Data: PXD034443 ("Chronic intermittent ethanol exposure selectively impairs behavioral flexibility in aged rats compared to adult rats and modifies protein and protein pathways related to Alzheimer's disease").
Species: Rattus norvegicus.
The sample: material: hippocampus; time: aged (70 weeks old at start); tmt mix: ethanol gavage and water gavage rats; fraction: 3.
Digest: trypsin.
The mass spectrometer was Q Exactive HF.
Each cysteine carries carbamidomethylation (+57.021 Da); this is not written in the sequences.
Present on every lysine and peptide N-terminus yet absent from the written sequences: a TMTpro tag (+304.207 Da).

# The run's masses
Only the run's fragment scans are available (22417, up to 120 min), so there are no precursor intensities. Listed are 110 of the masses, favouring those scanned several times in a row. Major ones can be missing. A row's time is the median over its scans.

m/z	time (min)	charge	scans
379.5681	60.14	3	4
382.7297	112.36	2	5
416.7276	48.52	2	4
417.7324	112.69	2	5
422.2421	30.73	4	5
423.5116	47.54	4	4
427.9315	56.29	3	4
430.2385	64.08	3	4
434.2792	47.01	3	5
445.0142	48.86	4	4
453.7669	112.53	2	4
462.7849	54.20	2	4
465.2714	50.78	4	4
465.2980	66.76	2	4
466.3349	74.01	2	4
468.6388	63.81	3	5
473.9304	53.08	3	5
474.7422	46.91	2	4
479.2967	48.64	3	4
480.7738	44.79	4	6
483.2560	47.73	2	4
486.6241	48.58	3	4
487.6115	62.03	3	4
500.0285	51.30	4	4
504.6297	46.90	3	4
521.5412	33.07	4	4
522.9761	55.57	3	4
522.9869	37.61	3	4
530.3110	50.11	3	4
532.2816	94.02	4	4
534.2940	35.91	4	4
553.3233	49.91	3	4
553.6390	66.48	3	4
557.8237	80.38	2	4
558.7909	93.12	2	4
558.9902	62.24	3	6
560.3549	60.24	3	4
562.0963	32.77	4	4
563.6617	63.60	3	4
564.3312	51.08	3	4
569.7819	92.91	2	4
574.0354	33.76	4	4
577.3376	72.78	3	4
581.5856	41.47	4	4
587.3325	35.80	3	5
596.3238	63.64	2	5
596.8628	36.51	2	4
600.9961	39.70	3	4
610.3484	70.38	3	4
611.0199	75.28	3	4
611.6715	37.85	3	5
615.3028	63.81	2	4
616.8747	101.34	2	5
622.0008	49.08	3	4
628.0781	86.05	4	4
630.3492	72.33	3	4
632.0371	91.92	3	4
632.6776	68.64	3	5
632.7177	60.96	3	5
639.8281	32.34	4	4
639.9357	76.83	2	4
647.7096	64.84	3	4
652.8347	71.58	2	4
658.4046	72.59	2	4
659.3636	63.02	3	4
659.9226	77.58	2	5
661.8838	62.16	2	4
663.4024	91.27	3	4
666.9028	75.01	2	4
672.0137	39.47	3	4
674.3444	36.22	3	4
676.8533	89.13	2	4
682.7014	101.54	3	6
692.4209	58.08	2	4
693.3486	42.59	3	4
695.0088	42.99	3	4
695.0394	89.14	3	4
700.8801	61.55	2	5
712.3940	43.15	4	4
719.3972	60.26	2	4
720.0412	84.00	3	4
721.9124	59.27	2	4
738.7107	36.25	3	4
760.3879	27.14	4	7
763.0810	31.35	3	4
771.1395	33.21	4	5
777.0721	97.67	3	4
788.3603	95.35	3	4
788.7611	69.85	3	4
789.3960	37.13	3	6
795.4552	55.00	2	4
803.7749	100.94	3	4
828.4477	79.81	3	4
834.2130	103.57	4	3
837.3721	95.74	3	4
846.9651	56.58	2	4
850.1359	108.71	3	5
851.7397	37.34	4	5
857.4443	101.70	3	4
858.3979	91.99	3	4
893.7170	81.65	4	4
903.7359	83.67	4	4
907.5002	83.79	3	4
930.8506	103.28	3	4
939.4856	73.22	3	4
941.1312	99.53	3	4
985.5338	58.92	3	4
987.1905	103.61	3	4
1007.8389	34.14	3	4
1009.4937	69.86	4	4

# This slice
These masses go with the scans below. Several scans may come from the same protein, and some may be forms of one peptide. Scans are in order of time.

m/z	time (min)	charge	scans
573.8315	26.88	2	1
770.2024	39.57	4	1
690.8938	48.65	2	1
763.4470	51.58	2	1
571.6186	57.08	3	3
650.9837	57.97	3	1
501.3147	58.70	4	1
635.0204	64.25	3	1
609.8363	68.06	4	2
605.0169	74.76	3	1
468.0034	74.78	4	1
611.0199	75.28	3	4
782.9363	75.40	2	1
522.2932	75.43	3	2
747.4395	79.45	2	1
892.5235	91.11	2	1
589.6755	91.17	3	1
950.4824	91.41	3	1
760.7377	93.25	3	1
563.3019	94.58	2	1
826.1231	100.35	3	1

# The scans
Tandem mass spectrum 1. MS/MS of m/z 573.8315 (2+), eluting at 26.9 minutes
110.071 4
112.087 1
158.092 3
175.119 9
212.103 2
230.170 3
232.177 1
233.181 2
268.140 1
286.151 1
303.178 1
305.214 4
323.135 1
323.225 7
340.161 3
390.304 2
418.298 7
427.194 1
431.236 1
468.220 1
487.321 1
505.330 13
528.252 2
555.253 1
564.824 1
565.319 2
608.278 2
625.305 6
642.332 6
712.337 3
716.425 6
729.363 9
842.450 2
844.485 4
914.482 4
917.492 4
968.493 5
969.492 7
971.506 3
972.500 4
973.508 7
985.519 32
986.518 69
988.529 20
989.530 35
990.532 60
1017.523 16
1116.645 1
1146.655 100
Peak identities:
y1: 175.119
y2: 303.178
y3: 431.236
y5: 642.332
y6: 729.363
b1: 418.298
b2: 505.330
b4: 716.425
b5: 844.485
y1-NH3: 158.092
y2-NH3: 286.151
y4-NH3: 528.252
y5-NH3: 625.305
y6-NH3: 712.337
b2-H2O: 487.321
a1: 390.304
p-H2O(2+): 564.824
p-NH3(2+): 565.319
p: 1146.655
immonium R-NH3: 112.087
cleaved tag: 305.214
Hits:
1. LSPNQQR - 99%
From: Neural cell adhesion molecule 1 (Ncam1, P13596)

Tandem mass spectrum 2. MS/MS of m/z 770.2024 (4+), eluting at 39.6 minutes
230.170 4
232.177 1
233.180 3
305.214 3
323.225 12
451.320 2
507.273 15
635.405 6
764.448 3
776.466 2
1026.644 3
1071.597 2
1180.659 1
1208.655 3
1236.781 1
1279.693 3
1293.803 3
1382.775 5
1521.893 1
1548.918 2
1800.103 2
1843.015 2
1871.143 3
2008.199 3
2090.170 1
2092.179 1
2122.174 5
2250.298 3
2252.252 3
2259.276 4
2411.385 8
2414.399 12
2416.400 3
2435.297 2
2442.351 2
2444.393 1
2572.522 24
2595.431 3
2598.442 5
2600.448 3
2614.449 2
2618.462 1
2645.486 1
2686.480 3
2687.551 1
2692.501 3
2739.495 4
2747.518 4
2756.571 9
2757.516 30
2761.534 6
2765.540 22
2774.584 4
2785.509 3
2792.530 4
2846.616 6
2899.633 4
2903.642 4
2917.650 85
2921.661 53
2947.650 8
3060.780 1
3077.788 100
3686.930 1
Peak identities: no assignments
Hits: unassigned

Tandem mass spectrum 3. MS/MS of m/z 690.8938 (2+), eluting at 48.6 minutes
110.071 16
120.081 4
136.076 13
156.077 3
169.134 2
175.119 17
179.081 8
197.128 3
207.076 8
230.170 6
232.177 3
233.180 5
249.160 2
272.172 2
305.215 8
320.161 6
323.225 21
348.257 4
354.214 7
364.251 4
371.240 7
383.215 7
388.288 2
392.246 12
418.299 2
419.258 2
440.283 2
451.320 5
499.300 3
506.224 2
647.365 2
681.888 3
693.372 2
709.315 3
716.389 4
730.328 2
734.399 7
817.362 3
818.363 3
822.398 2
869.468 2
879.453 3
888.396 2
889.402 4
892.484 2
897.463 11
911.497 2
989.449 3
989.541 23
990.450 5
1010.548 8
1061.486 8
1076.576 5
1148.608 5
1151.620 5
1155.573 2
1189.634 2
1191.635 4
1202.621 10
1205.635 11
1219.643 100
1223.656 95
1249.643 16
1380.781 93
Peak identities:
y1: 175.119
y3: 371.240
y8: 892.484
y9: 989.541
b1: 392.246
b4: 647.365
b5: 734.399
b6: 897.463
b7: 1010.548
y3-NH3: 354.214
b5-H2O: 716.389
b6-H2O: 879.453
a1: 364.251
a6: 869.468
p-H2O(2+): 681.888
p: 1380.781
immonium Y: 136.076
cleaved tag: 305.215
Hits:
1. SPSASYIPVR - 99%
From: Muscular LMNA-interacting protein (Mlip, A0A096MK47)

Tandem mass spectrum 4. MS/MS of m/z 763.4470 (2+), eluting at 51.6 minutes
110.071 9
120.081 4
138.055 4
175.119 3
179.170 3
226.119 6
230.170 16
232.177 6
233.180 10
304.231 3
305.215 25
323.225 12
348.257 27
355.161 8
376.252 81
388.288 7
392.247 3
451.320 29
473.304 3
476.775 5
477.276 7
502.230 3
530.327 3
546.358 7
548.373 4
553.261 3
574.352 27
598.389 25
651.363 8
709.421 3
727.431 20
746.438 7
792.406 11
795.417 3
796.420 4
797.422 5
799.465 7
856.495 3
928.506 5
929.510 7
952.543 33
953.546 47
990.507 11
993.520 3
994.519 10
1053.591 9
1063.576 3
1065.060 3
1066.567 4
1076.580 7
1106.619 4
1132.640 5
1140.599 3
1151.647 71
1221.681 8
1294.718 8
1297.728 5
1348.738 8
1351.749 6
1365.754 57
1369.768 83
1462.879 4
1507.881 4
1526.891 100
Peak identities:
y1: 451.320
y2: 598.389
y3: 727.431
y5: 952.543
y5(2+): 476.775
y6: 1053.591
b1: 376.252
b2: 473.304
b3: 574.352
b5: 799.465
b6: 928.506
y3-H2O: 709.421
y7-H2O: 1132.640
a1: 348.257
a3: 546.358
internal-PQE: 355.161
internal-PQEF: 502.230
internal-PTPQE: 553.261
immonium F: 120.081
cleaved tag: 305.215
Hits:
1. APTPQEFK - 99%
From: Neural cell adhesion molecule 1 (Ncam1, P13596)

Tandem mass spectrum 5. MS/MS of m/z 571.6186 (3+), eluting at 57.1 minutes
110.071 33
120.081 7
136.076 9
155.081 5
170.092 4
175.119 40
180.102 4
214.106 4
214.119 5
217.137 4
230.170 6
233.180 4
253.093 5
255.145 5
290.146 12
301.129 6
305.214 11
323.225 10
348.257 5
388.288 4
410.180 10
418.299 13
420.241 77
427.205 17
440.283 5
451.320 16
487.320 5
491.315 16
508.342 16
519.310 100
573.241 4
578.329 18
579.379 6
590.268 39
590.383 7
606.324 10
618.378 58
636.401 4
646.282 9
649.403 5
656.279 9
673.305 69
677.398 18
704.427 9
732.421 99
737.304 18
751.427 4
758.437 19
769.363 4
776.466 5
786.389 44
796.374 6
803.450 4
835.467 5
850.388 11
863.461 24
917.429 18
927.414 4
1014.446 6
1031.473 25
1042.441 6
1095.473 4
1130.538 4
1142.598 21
Peak identities:
y1: 175.119
y2: 290.146
y3: 427.205
y3(2+): 214.106
y4: 590.268
y5: 737.304
y6: 850.388
y8: 1095.473
b1: 420.241
b2: 519.310
b3: 618.378
b4: 732.421
b5: 863.461
y3-NH3: 410.180
y4-NH3: 573.241
y5-CH4SO: 673.305
y6-CH4SO: 786.389
y7-CH4SO: 917.429
y8-CH4SO: 1031.473
y9-CH4SO: 1130.538
a2: 491.315
a3: 590.383
a4: 704.427
a5: 835.467
internal-VN: 214.119
internal-HD: 253.093
internal-YH: 301.129
immonium H: 110.071
immonium Y: 136.076
cleaved tag: 305.214
Hits:
1. DVVNMLM[Oxidation]YHDR - 99%
From: Glycogen phosphorylase, brain form (Pygb, P53534)

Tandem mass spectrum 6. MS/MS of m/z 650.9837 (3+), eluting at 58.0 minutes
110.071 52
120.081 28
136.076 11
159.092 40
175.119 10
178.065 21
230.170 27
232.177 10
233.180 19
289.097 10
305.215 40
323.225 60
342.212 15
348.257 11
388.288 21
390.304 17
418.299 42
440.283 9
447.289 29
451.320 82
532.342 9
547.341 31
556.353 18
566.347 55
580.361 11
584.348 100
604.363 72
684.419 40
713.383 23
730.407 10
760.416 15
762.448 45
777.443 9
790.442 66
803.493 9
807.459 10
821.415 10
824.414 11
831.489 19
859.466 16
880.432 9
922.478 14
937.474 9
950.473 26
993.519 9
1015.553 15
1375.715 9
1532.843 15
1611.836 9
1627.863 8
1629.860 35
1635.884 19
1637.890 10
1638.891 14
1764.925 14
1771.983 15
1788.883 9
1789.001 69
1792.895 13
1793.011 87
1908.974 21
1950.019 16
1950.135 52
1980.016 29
Peak identities:
y1: 451.320
y2: 566.347
y3: 713.383
b1: 418.299
b2: 547.341
b3: 604.363
b4: 790.442
b5: 950.473
y4-CH4SO: 777.443
y4-NH3: 824.414
y5-CH4SO: 937.474
a1: 390.304
a4: 762.448
a5: 922.478
immonium W: 159.092
cleaved tag: 305.215
Hits:
1. LEGWCCQM[Oxidation]DK - 99%
From: Disks large-associated protein 4 (Dlgap4, P97839)

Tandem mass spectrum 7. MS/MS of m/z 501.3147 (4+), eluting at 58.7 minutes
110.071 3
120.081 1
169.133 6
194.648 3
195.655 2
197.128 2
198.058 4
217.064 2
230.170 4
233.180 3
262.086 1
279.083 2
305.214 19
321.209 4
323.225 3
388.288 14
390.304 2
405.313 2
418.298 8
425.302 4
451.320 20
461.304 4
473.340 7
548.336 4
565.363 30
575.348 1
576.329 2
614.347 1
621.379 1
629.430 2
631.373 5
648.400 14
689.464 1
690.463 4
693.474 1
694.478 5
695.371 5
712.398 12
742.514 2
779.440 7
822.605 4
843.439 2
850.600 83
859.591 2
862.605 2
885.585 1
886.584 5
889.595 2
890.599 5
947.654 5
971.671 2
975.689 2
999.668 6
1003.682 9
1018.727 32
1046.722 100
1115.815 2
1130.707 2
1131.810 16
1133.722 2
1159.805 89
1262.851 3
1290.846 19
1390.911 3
Peak identities:
y1: 451.320
y2: 565.363
y3: 712.398
y4: 843.439
b1: 418.298
b2: 850.600
b3: 947.654
b4: 1046.722
b5: 1159.805
b6: 1290.846
y2-NH3: 548.336
y3-CH4SO: 648.400
y3-NH3: 695.371
y4-CH4SO: 779.440
a1: 390.304
a2: 822.605
a4: 1018.727
a5: 1131.810
a6: 1262.851
internal-PV-CO: 169.133
internal-PV: 197.128
internal-M[Oxidation]N: 262.086
internal-MM[Oxidation]: 279.083
internal-KPV: 629.430
internal-KPVL: 742.514
cleaved tag: 305.214
Hits:
1. IKPVLMM[Oxidation]NK - 99%
From: Elongation factor 2 (Eef2, P05197)

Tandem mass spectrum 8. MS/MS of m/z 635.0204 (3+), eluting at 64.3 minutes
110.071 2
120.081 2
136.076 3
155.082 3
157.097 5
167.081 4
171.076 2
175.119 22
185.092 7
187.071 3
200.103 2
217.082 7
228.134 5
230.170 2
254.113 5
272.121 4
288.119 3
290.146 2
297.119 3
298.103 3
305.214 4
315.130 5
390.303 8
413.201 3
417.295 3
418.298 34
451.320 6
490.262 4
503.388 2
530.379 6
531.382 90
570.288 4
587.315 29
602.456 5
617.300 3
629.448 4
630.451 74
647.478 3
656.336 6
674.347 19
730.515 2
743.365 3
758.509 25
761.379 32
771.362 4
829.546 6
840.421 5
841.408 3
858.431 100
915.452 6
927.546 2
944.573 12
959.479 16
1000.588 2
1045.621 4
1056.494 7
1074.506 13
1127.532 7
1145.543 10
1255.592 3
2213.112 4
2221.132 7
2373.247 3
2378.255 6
Peak identities:
y1: 175.119
y2: 290.146
y4: 490.262
y5: 587.315
y6: 674.347
y7: 761.379
y8: 858.431
y9: 959.479
y10: 1074.506
y11: 1145.543
b1: 418.298
b2: 531.382
b3: 630.451
b4: 758.509
b5: 829.546
b6: 944.573
b7: 1045.621
y5-NH3: 570.288
y6-H2O: 656.336
y7-H2O: 743.365
y8-H2O: 840.421
y8-NH3: 841.408
y10-H2O: 1056.494
y11-H2O: 1127.532
y12-H2O: 1255.592
b6-NH3: 927.546
a1: 390.303
a2: 503.388
a3: 602.456
a4: 730.515
internal-PS-CO: 157.097
internal-PS-H2O: 167.081
internal-PS: 185.092
internal-AD: 187.071
internal-QA: 200.103
internal-DT: 217.082
internal-VQ: 228.134
internal-ADT: 288.119
internal-QAD: 315.130
internal-PSID: 413.201
cleaved tag: 305.214
Hits:
1. ILVQADTPSSPSIDR - 99%
From: Neural cell adhesion molecule 1 (Ncam1, P13596)

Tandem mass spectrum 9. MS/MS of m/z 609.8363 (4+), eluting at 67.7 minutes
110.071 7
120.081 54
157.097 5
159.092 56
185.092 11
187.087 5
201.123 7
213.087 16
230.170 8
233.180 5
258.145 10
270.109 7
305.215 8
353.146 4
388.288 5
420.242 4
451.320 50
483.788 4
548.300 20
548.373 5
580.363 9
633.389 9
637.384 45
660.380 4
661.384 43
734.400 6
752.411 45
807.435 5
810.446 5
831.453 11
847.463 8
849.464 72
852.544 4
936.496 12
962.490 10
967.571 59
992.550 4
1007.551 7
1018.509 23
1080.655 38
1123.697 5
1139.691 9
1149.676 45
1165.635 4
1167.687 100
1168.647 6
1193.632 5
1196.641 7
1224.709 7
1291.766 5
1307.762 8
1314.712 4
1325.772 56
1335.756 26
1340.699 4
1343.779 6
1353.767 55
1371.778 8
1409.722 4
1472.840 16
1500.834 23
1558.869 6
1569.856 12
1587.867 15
Peak identities:
y1: 451.320
y2: 580.363
y3: 637.384
y4: 752.411
y5: 849.464
y6: 936.496
b1: 420.242
b2: 852.544
b3: 967.571
b4: 1080.655
b5: 1167.687
b6: 1353.767
b7: 1500.834
b8: 1587.867
y4-H2O: 734.400
y5-H2O: 831.453
b5-H2O: 1149.676
b6-H2O: 1335.756
b8-H2O: 1569.856
a5: 1139.691
a6: 1325.772
a7: 1472.840
internal-SP-CO: 157.097
internal-SP: 185.092
internal-IS: 201.123
internal-PN[Deamidated]: 213.087
internal-PN[Deamidated]G: 270.109
immonium F: 120.081
immonium W: 159.092
cleaved tag: 305.215
Hits:
1. DKDISWFSPN[Deamidated]GEK - 99%
From: Neural cell adhesion molecule 1 (Ncam1, P13596)

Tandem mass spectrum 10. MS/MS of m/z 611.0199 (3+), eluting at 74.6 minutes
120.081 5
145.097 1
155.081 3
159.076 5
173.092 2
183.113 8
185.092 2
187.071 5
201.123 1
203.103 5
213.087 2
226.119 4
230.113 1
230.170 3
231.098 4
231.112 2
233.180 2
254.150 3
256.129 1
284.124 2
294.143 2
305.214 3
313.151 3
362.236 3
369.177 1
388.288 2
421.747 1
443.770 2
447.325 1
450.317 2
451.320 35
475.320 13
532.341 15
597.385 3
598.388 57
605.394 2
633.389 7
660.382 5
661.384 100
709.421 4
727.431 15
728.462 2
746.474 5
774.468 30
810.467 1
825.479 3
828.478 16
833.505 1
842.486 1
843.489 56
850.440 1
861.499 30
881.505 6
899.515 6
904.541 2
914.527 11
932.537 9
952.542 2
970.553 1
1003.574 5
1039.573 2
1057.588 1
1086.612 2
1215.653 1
Peak identities:
y1: 451.320
y2: 598.388
y3: 727.431
y4: 828.478
y5: 899.515
y6: 970.553
y7: 1057.588
b1: 362.236
b2: 475.320
b3: 532.341
b4: 661.384
b5: 774.468
b6: 861.499
b7: 932.537
b8: 1003.574
y3-H2O: 709.421
y4-H2O: 810.467
y5-H2O: 881.505
y6-H2O: 952.542
y7-H2O: 1039.573
b6-H2O: 843.489
b7-H2O: 914.527
b9-H2O: 1086.612
b10-H2O: 1215.653
a2: 447.325
a4: 633.389
a5: 746.474
a6: 833.505
a7: 904.541
internal-AT-CO: 145.097
internal-AT-H2O: 155.081
internal-SA: 159.076
internal-AT: 173.092
internal-IS-H2O: 183.113
internal-GE: 187.071
internal-IS: 201.123
internal-TE-CO: 203.103
internal-TE-H2O: 213.087
internal-SAA: 230.113
internal-TE: 231.098
immonium F: 120.081
cleaved tag: 305.214
Hits:
1. GLGEISAATEFK - 99%
From: Neural cell adhesion molecule 1 (Ncam1, P13596)

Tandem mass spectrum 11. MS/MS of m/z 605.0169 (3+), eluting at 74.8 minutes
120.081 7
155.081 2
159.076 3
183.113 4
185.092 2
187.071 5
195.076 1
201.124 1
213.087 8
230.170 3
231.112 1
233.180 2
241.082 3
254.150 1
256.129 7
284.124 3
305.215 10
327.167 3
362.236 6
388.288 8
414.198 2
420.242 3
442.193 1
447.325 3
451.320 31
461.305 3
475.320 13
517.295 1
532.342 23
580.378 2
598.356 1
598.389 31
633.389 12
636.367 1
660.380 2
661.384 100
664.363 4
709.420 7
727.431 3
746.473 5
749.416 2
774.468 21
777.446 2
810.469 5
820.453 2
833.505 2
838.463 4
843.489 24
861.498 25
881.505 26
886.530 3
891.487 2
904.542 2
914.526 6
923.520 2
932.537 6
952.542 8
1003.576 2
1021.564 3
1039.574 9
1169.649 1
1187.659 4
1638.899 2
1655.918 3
Compared with scan 10, this peptide measures about 18.01 Da lighter. Recurring here: scan 10's b4, b5, b6, b7, b8, y1, y2 and y3. Shifted by that mass: that scan's y4 to 810.469, y5 to 881.505, y6 to 952.542, y7 to 1039.574.
Peak identities:
y1: 451.320
y2: 598.389
y3: 727.431
y4: 810.469
y5: 881.505
y6: 952.542
y7: 1039.574
b1: 362.236
b2: 475.320
b3: 532.342
b4: 661.384
b5: 774.468
b6: 861.498
b7: 932.537
b8: 1003.576
y2-H2O: 580.378
y3-H2O: 709.420
y7-H2O: 1021.564
b6-H2O: 843.489
b7-H2O: 914.526
a2: 447.325
a4: 633.389
a5: 746.473
a6: 833.505
a7: 904.542
internal-AT[Dehydrated]: 155.081
internal-SA: 159.076
internal-IS-H2O: 183.113
internal-T[Dehydrated]E-CO: 185.092
internal-GE: 187.071
internal-T[Dehydrated]E-H2O: 195.076
internal-IS: 201.124
internal-T[Dehydrated]E: 213.087
internal-AT[Dehydrated]E: 284.124
immonium F: 120.081
cleaved tag: 305.215
Hits:
1. GLGEISAAT[Dehydrated]EFK - 85%
2. GLGEISAATE[Dehydrated]FK - 5%
The peaks do not settle the modification site.
From: Neural cell adhesion molecule 1 (Ncam1, P13596)

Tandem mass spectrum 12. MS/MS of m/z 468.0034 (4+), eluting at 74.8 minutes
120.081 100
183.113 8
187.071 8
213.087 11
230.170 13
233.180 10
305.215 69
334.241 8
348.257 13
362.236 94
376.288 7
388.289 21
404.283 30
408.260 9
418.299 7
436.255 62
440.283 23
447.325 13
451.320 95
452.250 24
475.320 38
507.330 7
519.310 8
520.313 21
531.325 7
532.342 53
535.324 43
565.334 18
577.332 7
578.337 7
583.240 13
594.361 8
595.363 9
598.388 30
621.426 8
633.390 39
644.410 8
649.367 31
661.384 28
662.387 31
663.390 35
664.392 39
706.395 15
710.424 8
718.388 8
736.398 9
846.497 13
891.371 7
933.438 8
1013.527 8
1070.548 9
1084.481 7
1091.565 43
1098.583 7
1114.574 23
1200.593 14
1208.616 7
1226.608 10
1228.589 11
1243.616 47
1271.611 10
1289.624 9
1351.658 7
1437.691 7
Peak identities: no assignments
Hits: none found

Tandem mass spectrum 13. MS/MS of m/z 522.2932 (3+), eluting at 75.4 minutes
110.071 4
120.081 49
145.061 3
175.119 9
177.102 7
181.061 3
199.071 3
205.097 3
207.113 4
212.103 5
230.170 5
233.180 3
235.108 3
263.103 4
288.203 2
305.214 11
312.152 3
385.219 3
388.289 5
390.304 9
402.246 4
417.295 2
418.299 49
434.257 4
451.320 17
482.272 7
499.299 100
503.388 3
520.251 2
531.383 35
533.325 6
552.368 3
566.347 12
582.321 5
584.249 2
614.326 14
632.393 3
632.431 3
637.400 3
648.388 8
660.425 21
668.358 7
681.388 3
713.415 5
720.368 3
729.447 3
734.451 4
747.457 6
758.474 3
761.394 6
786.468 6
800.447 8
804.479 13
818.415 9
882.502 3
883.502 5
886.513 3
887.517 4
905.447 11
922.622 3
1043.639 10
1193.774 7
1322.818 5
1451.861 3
Peak identities:
y1: 175.119
y2: 288.203
y3: 402.246
y4: 499.299
y5: 614.326
y6: 761.394
y7: 818.415
y8: 905.447
b1: 418.299
b2: 531.383
b3: 660.425
b4: 747.457
b5: 804.479
y3-NH3: 385.219
y4-NH3: 482.272
b4-H2O: 729.447
b5-H2O: 786.468
a1: 390.304
a2: 503.388
a3: 632.431
internal-SG: 145.061
internal-GF-CO: 177.102
internal-GF: 205.097
internal-PN: 212.103
internal-FD-CO: 235.108
internal-FD: 263.103
immonium F: 120.081
cleaved tag: 305.214
Hits:
1. LLESGFDPNIR - 99%
From: Ankyrin repeat domain-containing protein 46 (Ankrd46, Q76K24)

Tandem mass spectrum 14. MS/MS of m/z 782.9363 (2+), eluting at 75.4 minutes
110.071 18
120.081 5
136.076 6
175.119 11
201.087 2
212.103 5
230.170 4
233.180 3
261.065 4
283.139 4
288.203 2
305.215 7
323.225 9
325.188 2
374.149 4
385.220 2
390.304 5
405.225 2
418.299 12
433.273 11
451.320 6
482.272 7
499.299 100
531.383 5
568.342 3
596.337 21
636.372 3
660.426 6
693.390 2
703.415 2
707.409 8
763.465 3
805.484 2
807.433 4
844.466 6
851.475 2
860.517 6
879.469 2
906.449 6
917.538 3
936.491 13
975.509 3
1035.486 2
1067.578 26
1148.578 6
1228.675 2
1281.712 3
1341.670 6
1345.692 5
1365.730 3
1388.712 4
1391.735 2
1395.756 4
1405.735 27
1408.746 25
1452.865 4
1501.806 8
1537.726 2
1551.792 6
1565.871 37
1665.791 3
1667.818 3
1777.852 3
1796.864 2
The same neutral mass as scan 13, at another charge and at about the same time. Recurring here: scan 13's b1, b2, b3, y1, y2 and y4.
Peak identities:
y1: 175.119
y2: 288.203
y4: 499.299
b1: 418.299
b2: 531.383
b3: 660.426
y3-NH3: 385.220
y4-NH3: 482.272
a1: 390.304
internal-PNI: 325.188
immonium F: 120.081
cleaved tag: 305.215
Hits:
1. LLESGFDPNIR - 99%
From: Ankyrin repeat domain-containing protein 46 (Ankrd46, Q76K24)

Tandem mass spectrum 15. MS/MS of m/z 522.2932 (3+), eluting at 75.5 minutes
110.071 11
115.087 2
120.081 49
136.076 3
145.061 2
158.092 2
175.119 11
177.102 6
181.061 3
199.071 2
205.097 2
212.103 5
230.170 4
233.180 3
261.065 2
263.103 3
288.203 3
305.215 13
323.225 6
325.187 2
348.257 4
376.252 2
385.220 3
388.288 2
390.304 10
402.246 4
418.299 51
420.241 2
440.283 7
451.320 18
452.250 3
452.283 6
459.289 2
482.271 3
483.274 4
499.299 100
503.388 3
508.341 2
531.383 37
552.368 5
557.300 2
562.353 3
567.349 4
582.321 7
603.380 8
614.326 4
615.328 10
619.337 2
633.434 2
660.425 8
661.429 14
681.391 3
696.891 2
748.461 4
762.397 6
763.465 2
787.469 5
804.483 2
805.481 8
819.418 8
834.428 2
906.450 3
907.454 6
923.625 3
The same precursor as scan 13 and at about the same time. The peaks in common include scan 13's b2, b3, b5, y1, y2, y3, y4 and y5.
Peak identities:
y1: 175.119
y2: 288.203
y3: 402.246
y4: 499.299
y5: 614.326
b1: 418.299
b2: 531.383
b3: 660.425
b5: 804.483
y1-NH3: 158.092
y3-NH3: 385.220
y4-NH3: 482.271
a1: 390.304
a2: 503.388
internal-SG: 145.061
internal-GF-CO: 177.102
internal-GF: 205.097
internal-PN: 212.103
internal-FD: 263.103
internal-PNI: 325.187
immonium F: 120.081
cleaved tag: 305.215
Hits:
1. LLESGFDPNIR - 99%
From: Ankyrin repeat domain-containing protein 46 (Ankrd46, Q76K24)

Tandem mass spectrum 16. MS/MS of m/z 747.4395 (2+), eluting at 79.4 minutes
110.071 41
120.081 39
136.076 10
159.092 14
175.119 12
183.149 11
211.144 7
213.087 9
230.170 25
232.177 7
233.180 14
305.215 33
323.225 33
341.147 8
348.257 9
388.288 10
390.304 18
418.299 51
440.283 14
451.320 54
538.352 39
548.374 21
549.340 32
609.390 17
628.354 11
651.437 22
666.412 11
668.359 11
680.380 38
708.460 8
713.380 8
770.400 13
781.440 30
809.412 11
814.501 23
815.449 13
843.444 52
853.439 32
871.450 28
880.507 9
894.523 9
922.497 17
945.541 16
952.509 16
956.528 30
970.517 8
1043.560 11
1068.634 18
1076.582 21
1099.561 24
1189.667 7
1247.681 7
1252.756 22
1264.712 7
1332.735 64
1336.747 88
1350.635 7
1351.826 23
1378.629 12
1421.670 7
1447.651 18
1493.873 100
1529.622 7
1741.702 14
Peak identities:
y1: 451.320
y2: 538.352
y3: 651.437
y4: 814.501
y5: 945.541
y6: 1076.582
b1: 418.299
b2: 549.340
b3: 680.380
b4: 843.444
b5: 956.528
b6: 1043.560
a1: 390.304
a4: 815.449
p: 1493.873
immonium Y: 136.076
cleaved tag: 305.215
Hits:
1. LMMYISK - 99%
From: Elongation factor 2 (Eef2, P05197)

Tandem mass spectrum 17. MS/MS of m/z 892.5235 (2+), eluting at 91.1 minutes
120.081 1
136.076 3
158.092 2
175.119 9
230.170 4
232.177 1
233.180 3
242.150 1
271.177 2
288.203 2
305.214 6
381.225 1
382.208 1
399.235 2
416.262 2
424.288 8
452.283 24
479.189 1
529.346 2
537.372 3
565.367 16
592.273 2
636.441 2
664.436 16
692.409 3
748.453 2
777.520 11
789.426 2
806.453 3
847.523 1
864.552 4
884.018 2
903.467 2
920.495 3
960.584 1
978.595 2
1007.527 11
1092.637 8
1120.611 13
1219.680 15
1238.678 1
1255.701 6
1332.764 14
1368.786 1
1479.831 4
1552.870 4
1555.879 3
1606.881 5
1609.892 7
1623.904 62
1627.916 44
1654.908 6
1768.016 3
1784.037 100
Peak identities:
y1: 175.119
y2: 288.203
y3: 416.262
y4: 529.346
y5: 692.409
y6: 806.453
y7: 920.495
y8: 1007.527
y9: 1120.611
y10: 1219.680
y11: 1332.764
b1: 452.283
b2: 565.367
b3: 664.436
b4: 777.520
b5: 864.552
b6: 978.595
b7: 1092.637
b8: 1255.701
b9: 1368.786
y1-NH3: 158.092
y2-NH3: 271.177
y3-NH3: 399.235
y6-NH3: 789.426
y7-NH3: 903.467
b6-H2O: 960.584
b8-NH3: 1238.678
a1: 424.288
a2: 537.372
a3: 636.441
p-NH3(2+): 884.018
p: 1784.037
internal-LQ: 242.150
internal-SNNY: 479.189
immonium F: 120.081
immonium Y: 136.076
cleaved tag: 305.214
Hits:
1. FIVLSNNYLQIR - 99%
From: Neural cell adhesion molecule 1 (Ncam1, P13596)

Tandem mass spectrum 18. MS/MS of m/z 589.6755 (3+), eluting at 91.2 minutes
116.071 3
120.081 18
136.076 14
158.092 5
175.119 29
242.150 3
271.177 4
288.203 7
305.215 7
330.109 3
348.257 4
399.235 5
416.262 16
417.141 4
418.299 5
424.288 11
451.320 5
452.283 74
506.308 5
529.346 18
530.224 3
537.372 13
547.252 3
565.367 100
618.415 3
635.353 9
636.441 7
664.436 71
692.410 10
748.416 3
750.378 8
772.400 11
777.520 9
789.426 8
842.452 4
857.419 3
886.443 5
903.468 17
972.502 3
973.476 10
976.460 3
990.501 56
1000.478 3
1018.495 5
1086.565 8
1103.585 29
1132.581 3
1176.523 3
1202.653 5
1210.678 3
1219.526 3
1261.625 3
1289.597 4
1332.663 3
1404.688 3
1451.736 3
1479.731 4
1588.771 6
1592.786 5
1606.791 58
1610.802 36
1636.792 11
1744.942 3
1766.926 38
Against scan 17, this peptide measures about 17.03 Da lighter. The peaks in common include scan 17's b2, b3, b4, y1, y2, y3, y4 and y5. Shifted by that mass: that scan's y6 to 789.426, y7 to 903.468, y8 to 990.501, y9 to 1103.585, y10 to 1202.653.
Peak identities:
y1: 175.119
y2: 288.203
y3: 416.262
y4: 529.346
y5: 692.410
y6: 789.426
y7: 903.468
y8: 990.501
y9: 1103.585
y10: 1202.653
b1: 452.283
b2: 565.367
b3: 664.436
b4: 777.520
y1-NH3: 158.092
y2-NH3: 271.177
y3-NH3: 399.235
y6-NH3: 772.400
y7-NH3: 886.443
y8-NH3: 973.476
y9-NH3: 1086.565
a1: 424.288
a2: 537.372
a3: 636.441
internal-LQ: 242.150
immonium F: 120.081
immonium Y: 136.076
cleaved tag: 305.215
Hits:
1. FIVLSNN[Ammonia-loss]YLQIR - 75%
From: Neural cell adhesion molecule 1 (Ncam1, P13596), if the peptide is right

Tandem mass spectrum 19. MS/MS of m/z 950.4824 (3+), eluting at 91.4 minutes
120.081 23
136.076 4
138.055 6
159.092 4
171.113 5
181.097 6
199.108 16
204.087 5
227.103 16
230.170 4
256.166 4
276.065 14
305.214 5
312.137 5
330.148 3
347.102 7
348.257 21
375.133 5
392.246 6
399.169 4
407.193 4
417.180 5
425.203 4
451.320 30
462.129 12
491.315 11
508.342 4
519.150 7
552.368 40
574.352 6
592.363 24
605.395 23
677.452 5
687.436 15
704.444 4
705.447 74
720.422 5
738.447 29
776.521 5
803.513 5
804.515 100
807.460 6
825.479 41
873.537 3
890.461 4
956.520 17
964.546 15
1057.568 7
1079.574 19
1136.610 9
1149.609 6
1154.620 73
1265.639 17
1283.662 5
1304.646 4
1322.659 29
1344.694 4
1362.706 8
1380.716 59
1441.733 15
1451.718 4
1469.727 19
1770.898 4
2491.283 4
Peak identities:
y1: 451.320
y2: 552.368
y3: 738.447
y4: 825.479
y5: 956.520
y6: 1057.568
y7: 1154.620
y8: 1283.662
y9: 1380.716
b1: 392.246
b2: 491.315
b3: 592.363
b4: 705.447
b5: 804.515
b6: 964.546
b7: 1079.574
b9: 1265.639
b10: 1322.659
b11: 1469.727
y7-H2O: 1136.610
y9-H2O: 1362.706
b3-H2O: 574.352
b4-H2O: 687.436
b10-H2O: 1304.646
b11-H2O: 1451.718
a4: 677.452
a5: 776.521
a11: 1441.733
internal-PT-CO: 171.113
internal-PT-H2O: 181.097
internal-PT: 199.108
internal-PE: 227.103
internal-CD: 276.065
internal-PTM-H2O: 312.137
internal-PTM: 330.148
internal-CDA: 347.102
internal-VCD: 375.133
internal-DGFP: 417.180
internal-PEPT: 425.203
internal-CDAD: 462.129
immonium F: 120.081
immonium W: 159.092
cleaved tag: 305.214
Hits:
1. SVTLVCDADGFPEPTMSWTK - 99%
From: Neural cell adhesion molecule 1 (Ncam1, P13596)

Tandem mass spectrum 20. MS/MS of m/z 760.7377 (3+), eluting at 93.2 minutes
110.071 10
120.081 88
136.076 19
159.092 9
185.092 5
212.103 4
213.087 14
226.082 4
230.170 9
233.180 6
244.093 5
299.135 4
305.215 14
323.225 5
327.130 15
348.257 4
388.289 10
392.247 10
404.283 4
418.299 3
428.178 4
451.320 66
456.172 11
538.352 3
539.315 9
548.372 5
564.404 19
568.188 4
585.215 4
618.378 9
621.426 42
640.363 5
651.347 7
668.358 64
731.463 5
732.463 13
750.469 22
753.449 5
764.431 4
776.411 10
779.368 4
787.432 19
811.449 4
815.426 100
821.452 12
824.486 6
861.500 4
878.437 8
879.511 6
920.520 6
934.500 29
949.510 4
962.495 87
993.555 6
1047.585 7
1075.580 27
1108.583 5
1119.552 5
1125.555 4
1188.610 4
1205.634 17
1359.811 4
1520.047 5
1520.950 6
Peak identities:
y1: 451.320
y2: 564.404
y3: 621.426
y4: 750.469
y5: 879.511
y6: 993.555
y7: 1108.583
y8: 1205.634
b1: 392.247
b2: 539.315
b3: 668.358
b4: 815.426
b5: 962.495
b6: 1075.580
y4-H2O: 732.463
y5-H2O: 861.500
y8-NH3: 1188.610
y9-NH3(2+): 651.347
a3: 640.363
a4: 787.432
a5: 934.500
a6: 1047.585
internal-PD-CO: 185.092
internal-PD: 213.087
internal-NE-H2O: 226.082
internal-NE: 244.093
internal-PDN: 327.130
internal-PDNE: 456.172
internal-PDNEE: 585.215
immonium F: 120.081
cleaved tag: 305.215
Hits:
1. SFEFFLPDNEEGLK - 99%
From: 6-phosphofructo-2-kinase/fructose-2,6-bisphosphatase 4 (Pfkfb4, P25114)

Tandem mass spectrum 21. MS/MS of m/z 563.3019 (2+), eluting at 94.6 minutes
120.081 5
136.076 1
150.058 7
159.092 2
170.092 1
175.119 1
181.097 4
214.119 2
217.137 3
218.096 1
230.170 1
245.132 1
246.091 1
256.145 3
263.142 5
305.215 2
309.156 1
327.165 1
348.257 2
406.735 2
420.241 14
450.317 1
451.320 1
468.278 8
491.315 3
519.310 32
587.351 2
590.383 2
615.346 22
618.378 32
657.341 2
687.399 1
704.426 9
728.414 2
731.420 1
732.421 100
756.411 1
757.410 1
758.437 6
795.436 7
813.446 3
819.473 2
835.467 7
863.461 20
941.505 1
Compared with scan 5, this peptide measures about 587.24 Da lighter. Recurring here: that scan's b1, b2, b3, b4 and b5. Shifted by that mass: that scan's y5 to 150.058 (y1 here), y6 to 263.142 (y2 here).
Peak identities:
y1: 150.058
y2: 263.142
b1: 420.241
b2: 519.310
b3: 618.378
b4: 732.421
b5: 863.461
y2-H2O: 245.132
a2: 491.315
a3: 590.383
a4: 704.426
a5: 835.467
internal-VN: 214.119
internal-NM-CO: 218.096
internal-NM: 246.091
cleaved tag: 305.215
Hits:
1. DVVNMLM - 99%
From: Glycogen phosphorylase, brain form (Pygb, P53534)

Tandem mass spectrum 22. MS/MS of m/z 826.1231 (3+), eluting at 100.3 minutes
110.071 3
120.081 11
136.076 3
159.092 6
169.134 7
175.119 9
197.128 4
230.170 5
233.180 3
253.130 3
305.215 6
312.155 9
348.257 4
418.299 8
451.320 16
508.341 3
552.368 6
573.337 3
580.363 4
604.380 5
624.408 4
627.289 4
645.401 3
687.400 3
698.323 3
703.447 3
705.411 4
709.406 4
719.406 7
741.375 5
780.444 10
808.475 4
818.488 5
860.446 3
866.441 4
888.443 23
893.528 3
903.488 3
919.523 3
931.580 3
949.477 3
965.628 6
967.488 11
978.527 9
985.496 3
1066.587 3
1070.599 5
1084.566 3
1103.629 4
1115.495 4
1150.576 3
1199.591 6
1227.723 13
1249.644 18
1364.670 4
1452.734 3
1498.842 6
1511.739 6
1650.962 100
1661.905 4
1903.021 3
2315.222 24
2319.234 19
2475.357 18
Peak identities:
y1: 175.119
y5: 573.337
y8: 978.527
y10: 1150.576
y11: 1249.644
y12: 1364.670
y13: 1511.739
b1: 418.299
b3: 965.628
b5: 1227.723
b8: 1498.842
b9: 1661.905
immonium F: 120.081
immonium Y: 136.076
cleaved tag: 305.215
Hits:
1. LKDFN[Deamidated]VGDYIEAVLDR - 99%
From: Glycogen phosphorylase, brain form (Pygb, P53534)

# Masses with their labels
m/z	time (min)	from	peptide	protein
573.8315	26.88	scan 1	LSPNQQR	Ncam1
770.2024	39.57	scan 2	unlabelled	-
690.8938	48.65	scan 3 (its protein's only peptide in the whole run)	SPSASYIPVR	Mlip (rests on one peptide)
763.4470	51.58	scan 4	APTPQEFK	Ncam1
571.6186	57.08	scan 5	DVVNMLM[Oxidation]YHDR	Pygb
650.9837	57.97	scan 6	LEGWCCQM[Oxidation]DK	Dlgap4
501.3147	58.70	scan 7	IKPVLMM[Oxidation]NK	Eef2
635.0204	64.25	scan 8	ILVQADTPSSPSIDR	Ncam1
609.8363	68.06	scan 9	DKDISWFSPN[Deamidated]GEK	Ncam1
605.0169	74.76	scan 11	GLGEISAAT[Dehydrated]EFK (site uncertain)	Ncam1
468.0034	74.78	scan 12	unlabelled	-
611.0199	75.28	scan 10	GLGEISAATEFK	Ncam1
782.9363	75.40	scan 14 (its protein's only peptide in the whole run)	LLESGFDPNIR	Ankrd46 (rests on one peptide)
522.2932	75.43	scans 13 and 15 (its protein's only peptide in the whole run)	LLESGFDPNIR	Ankrd46 (rests on one peptide)
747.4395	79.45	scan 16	LMMYISK	Eef2
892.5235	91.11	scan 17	FIVLSNNYLQIR	Ncam1
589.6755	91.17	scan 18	FIVLSNN[Ammonia-loss]YLQIR (uncertain)	Ncam1, if the peptide is right
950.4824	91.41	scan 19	SVTLVCDADGFPEPTMSWTK	Ncam1
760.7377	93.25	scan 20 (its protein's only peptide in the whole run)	SFEFFLPDNEEGLK	Pfkfb4 (rests on one peptide)
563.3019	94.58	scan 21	DVVNMLM	Pygb
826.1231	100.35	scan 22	LKDFN[Deamidated]VGDYIEAVLDR	Pygb

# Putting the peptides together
- Scans 1, 4, 8, 9, 10, 11, 17 and 19: 7 peptides of Neural cell adhesion molecule 1 (Ncam1, P13596). These scans cover residues 49-68, 123-130, 166-177, 230-249, 504-518 and 594-605 of its 858 residues. Scan 18 may belong here too.
- Scans 5, 21 and 22: 3 peptides of Glycogen phosphorylase, brain form (Pygb, P53534). These scans cover residues 255-270 and 761-771 of its 838 residues.
- Scans 7 and 16: 2 peptides of Elongation factor 2 (Eef2, P05197). These scans cover residues 151-159 and 394-400 of its 858 residues.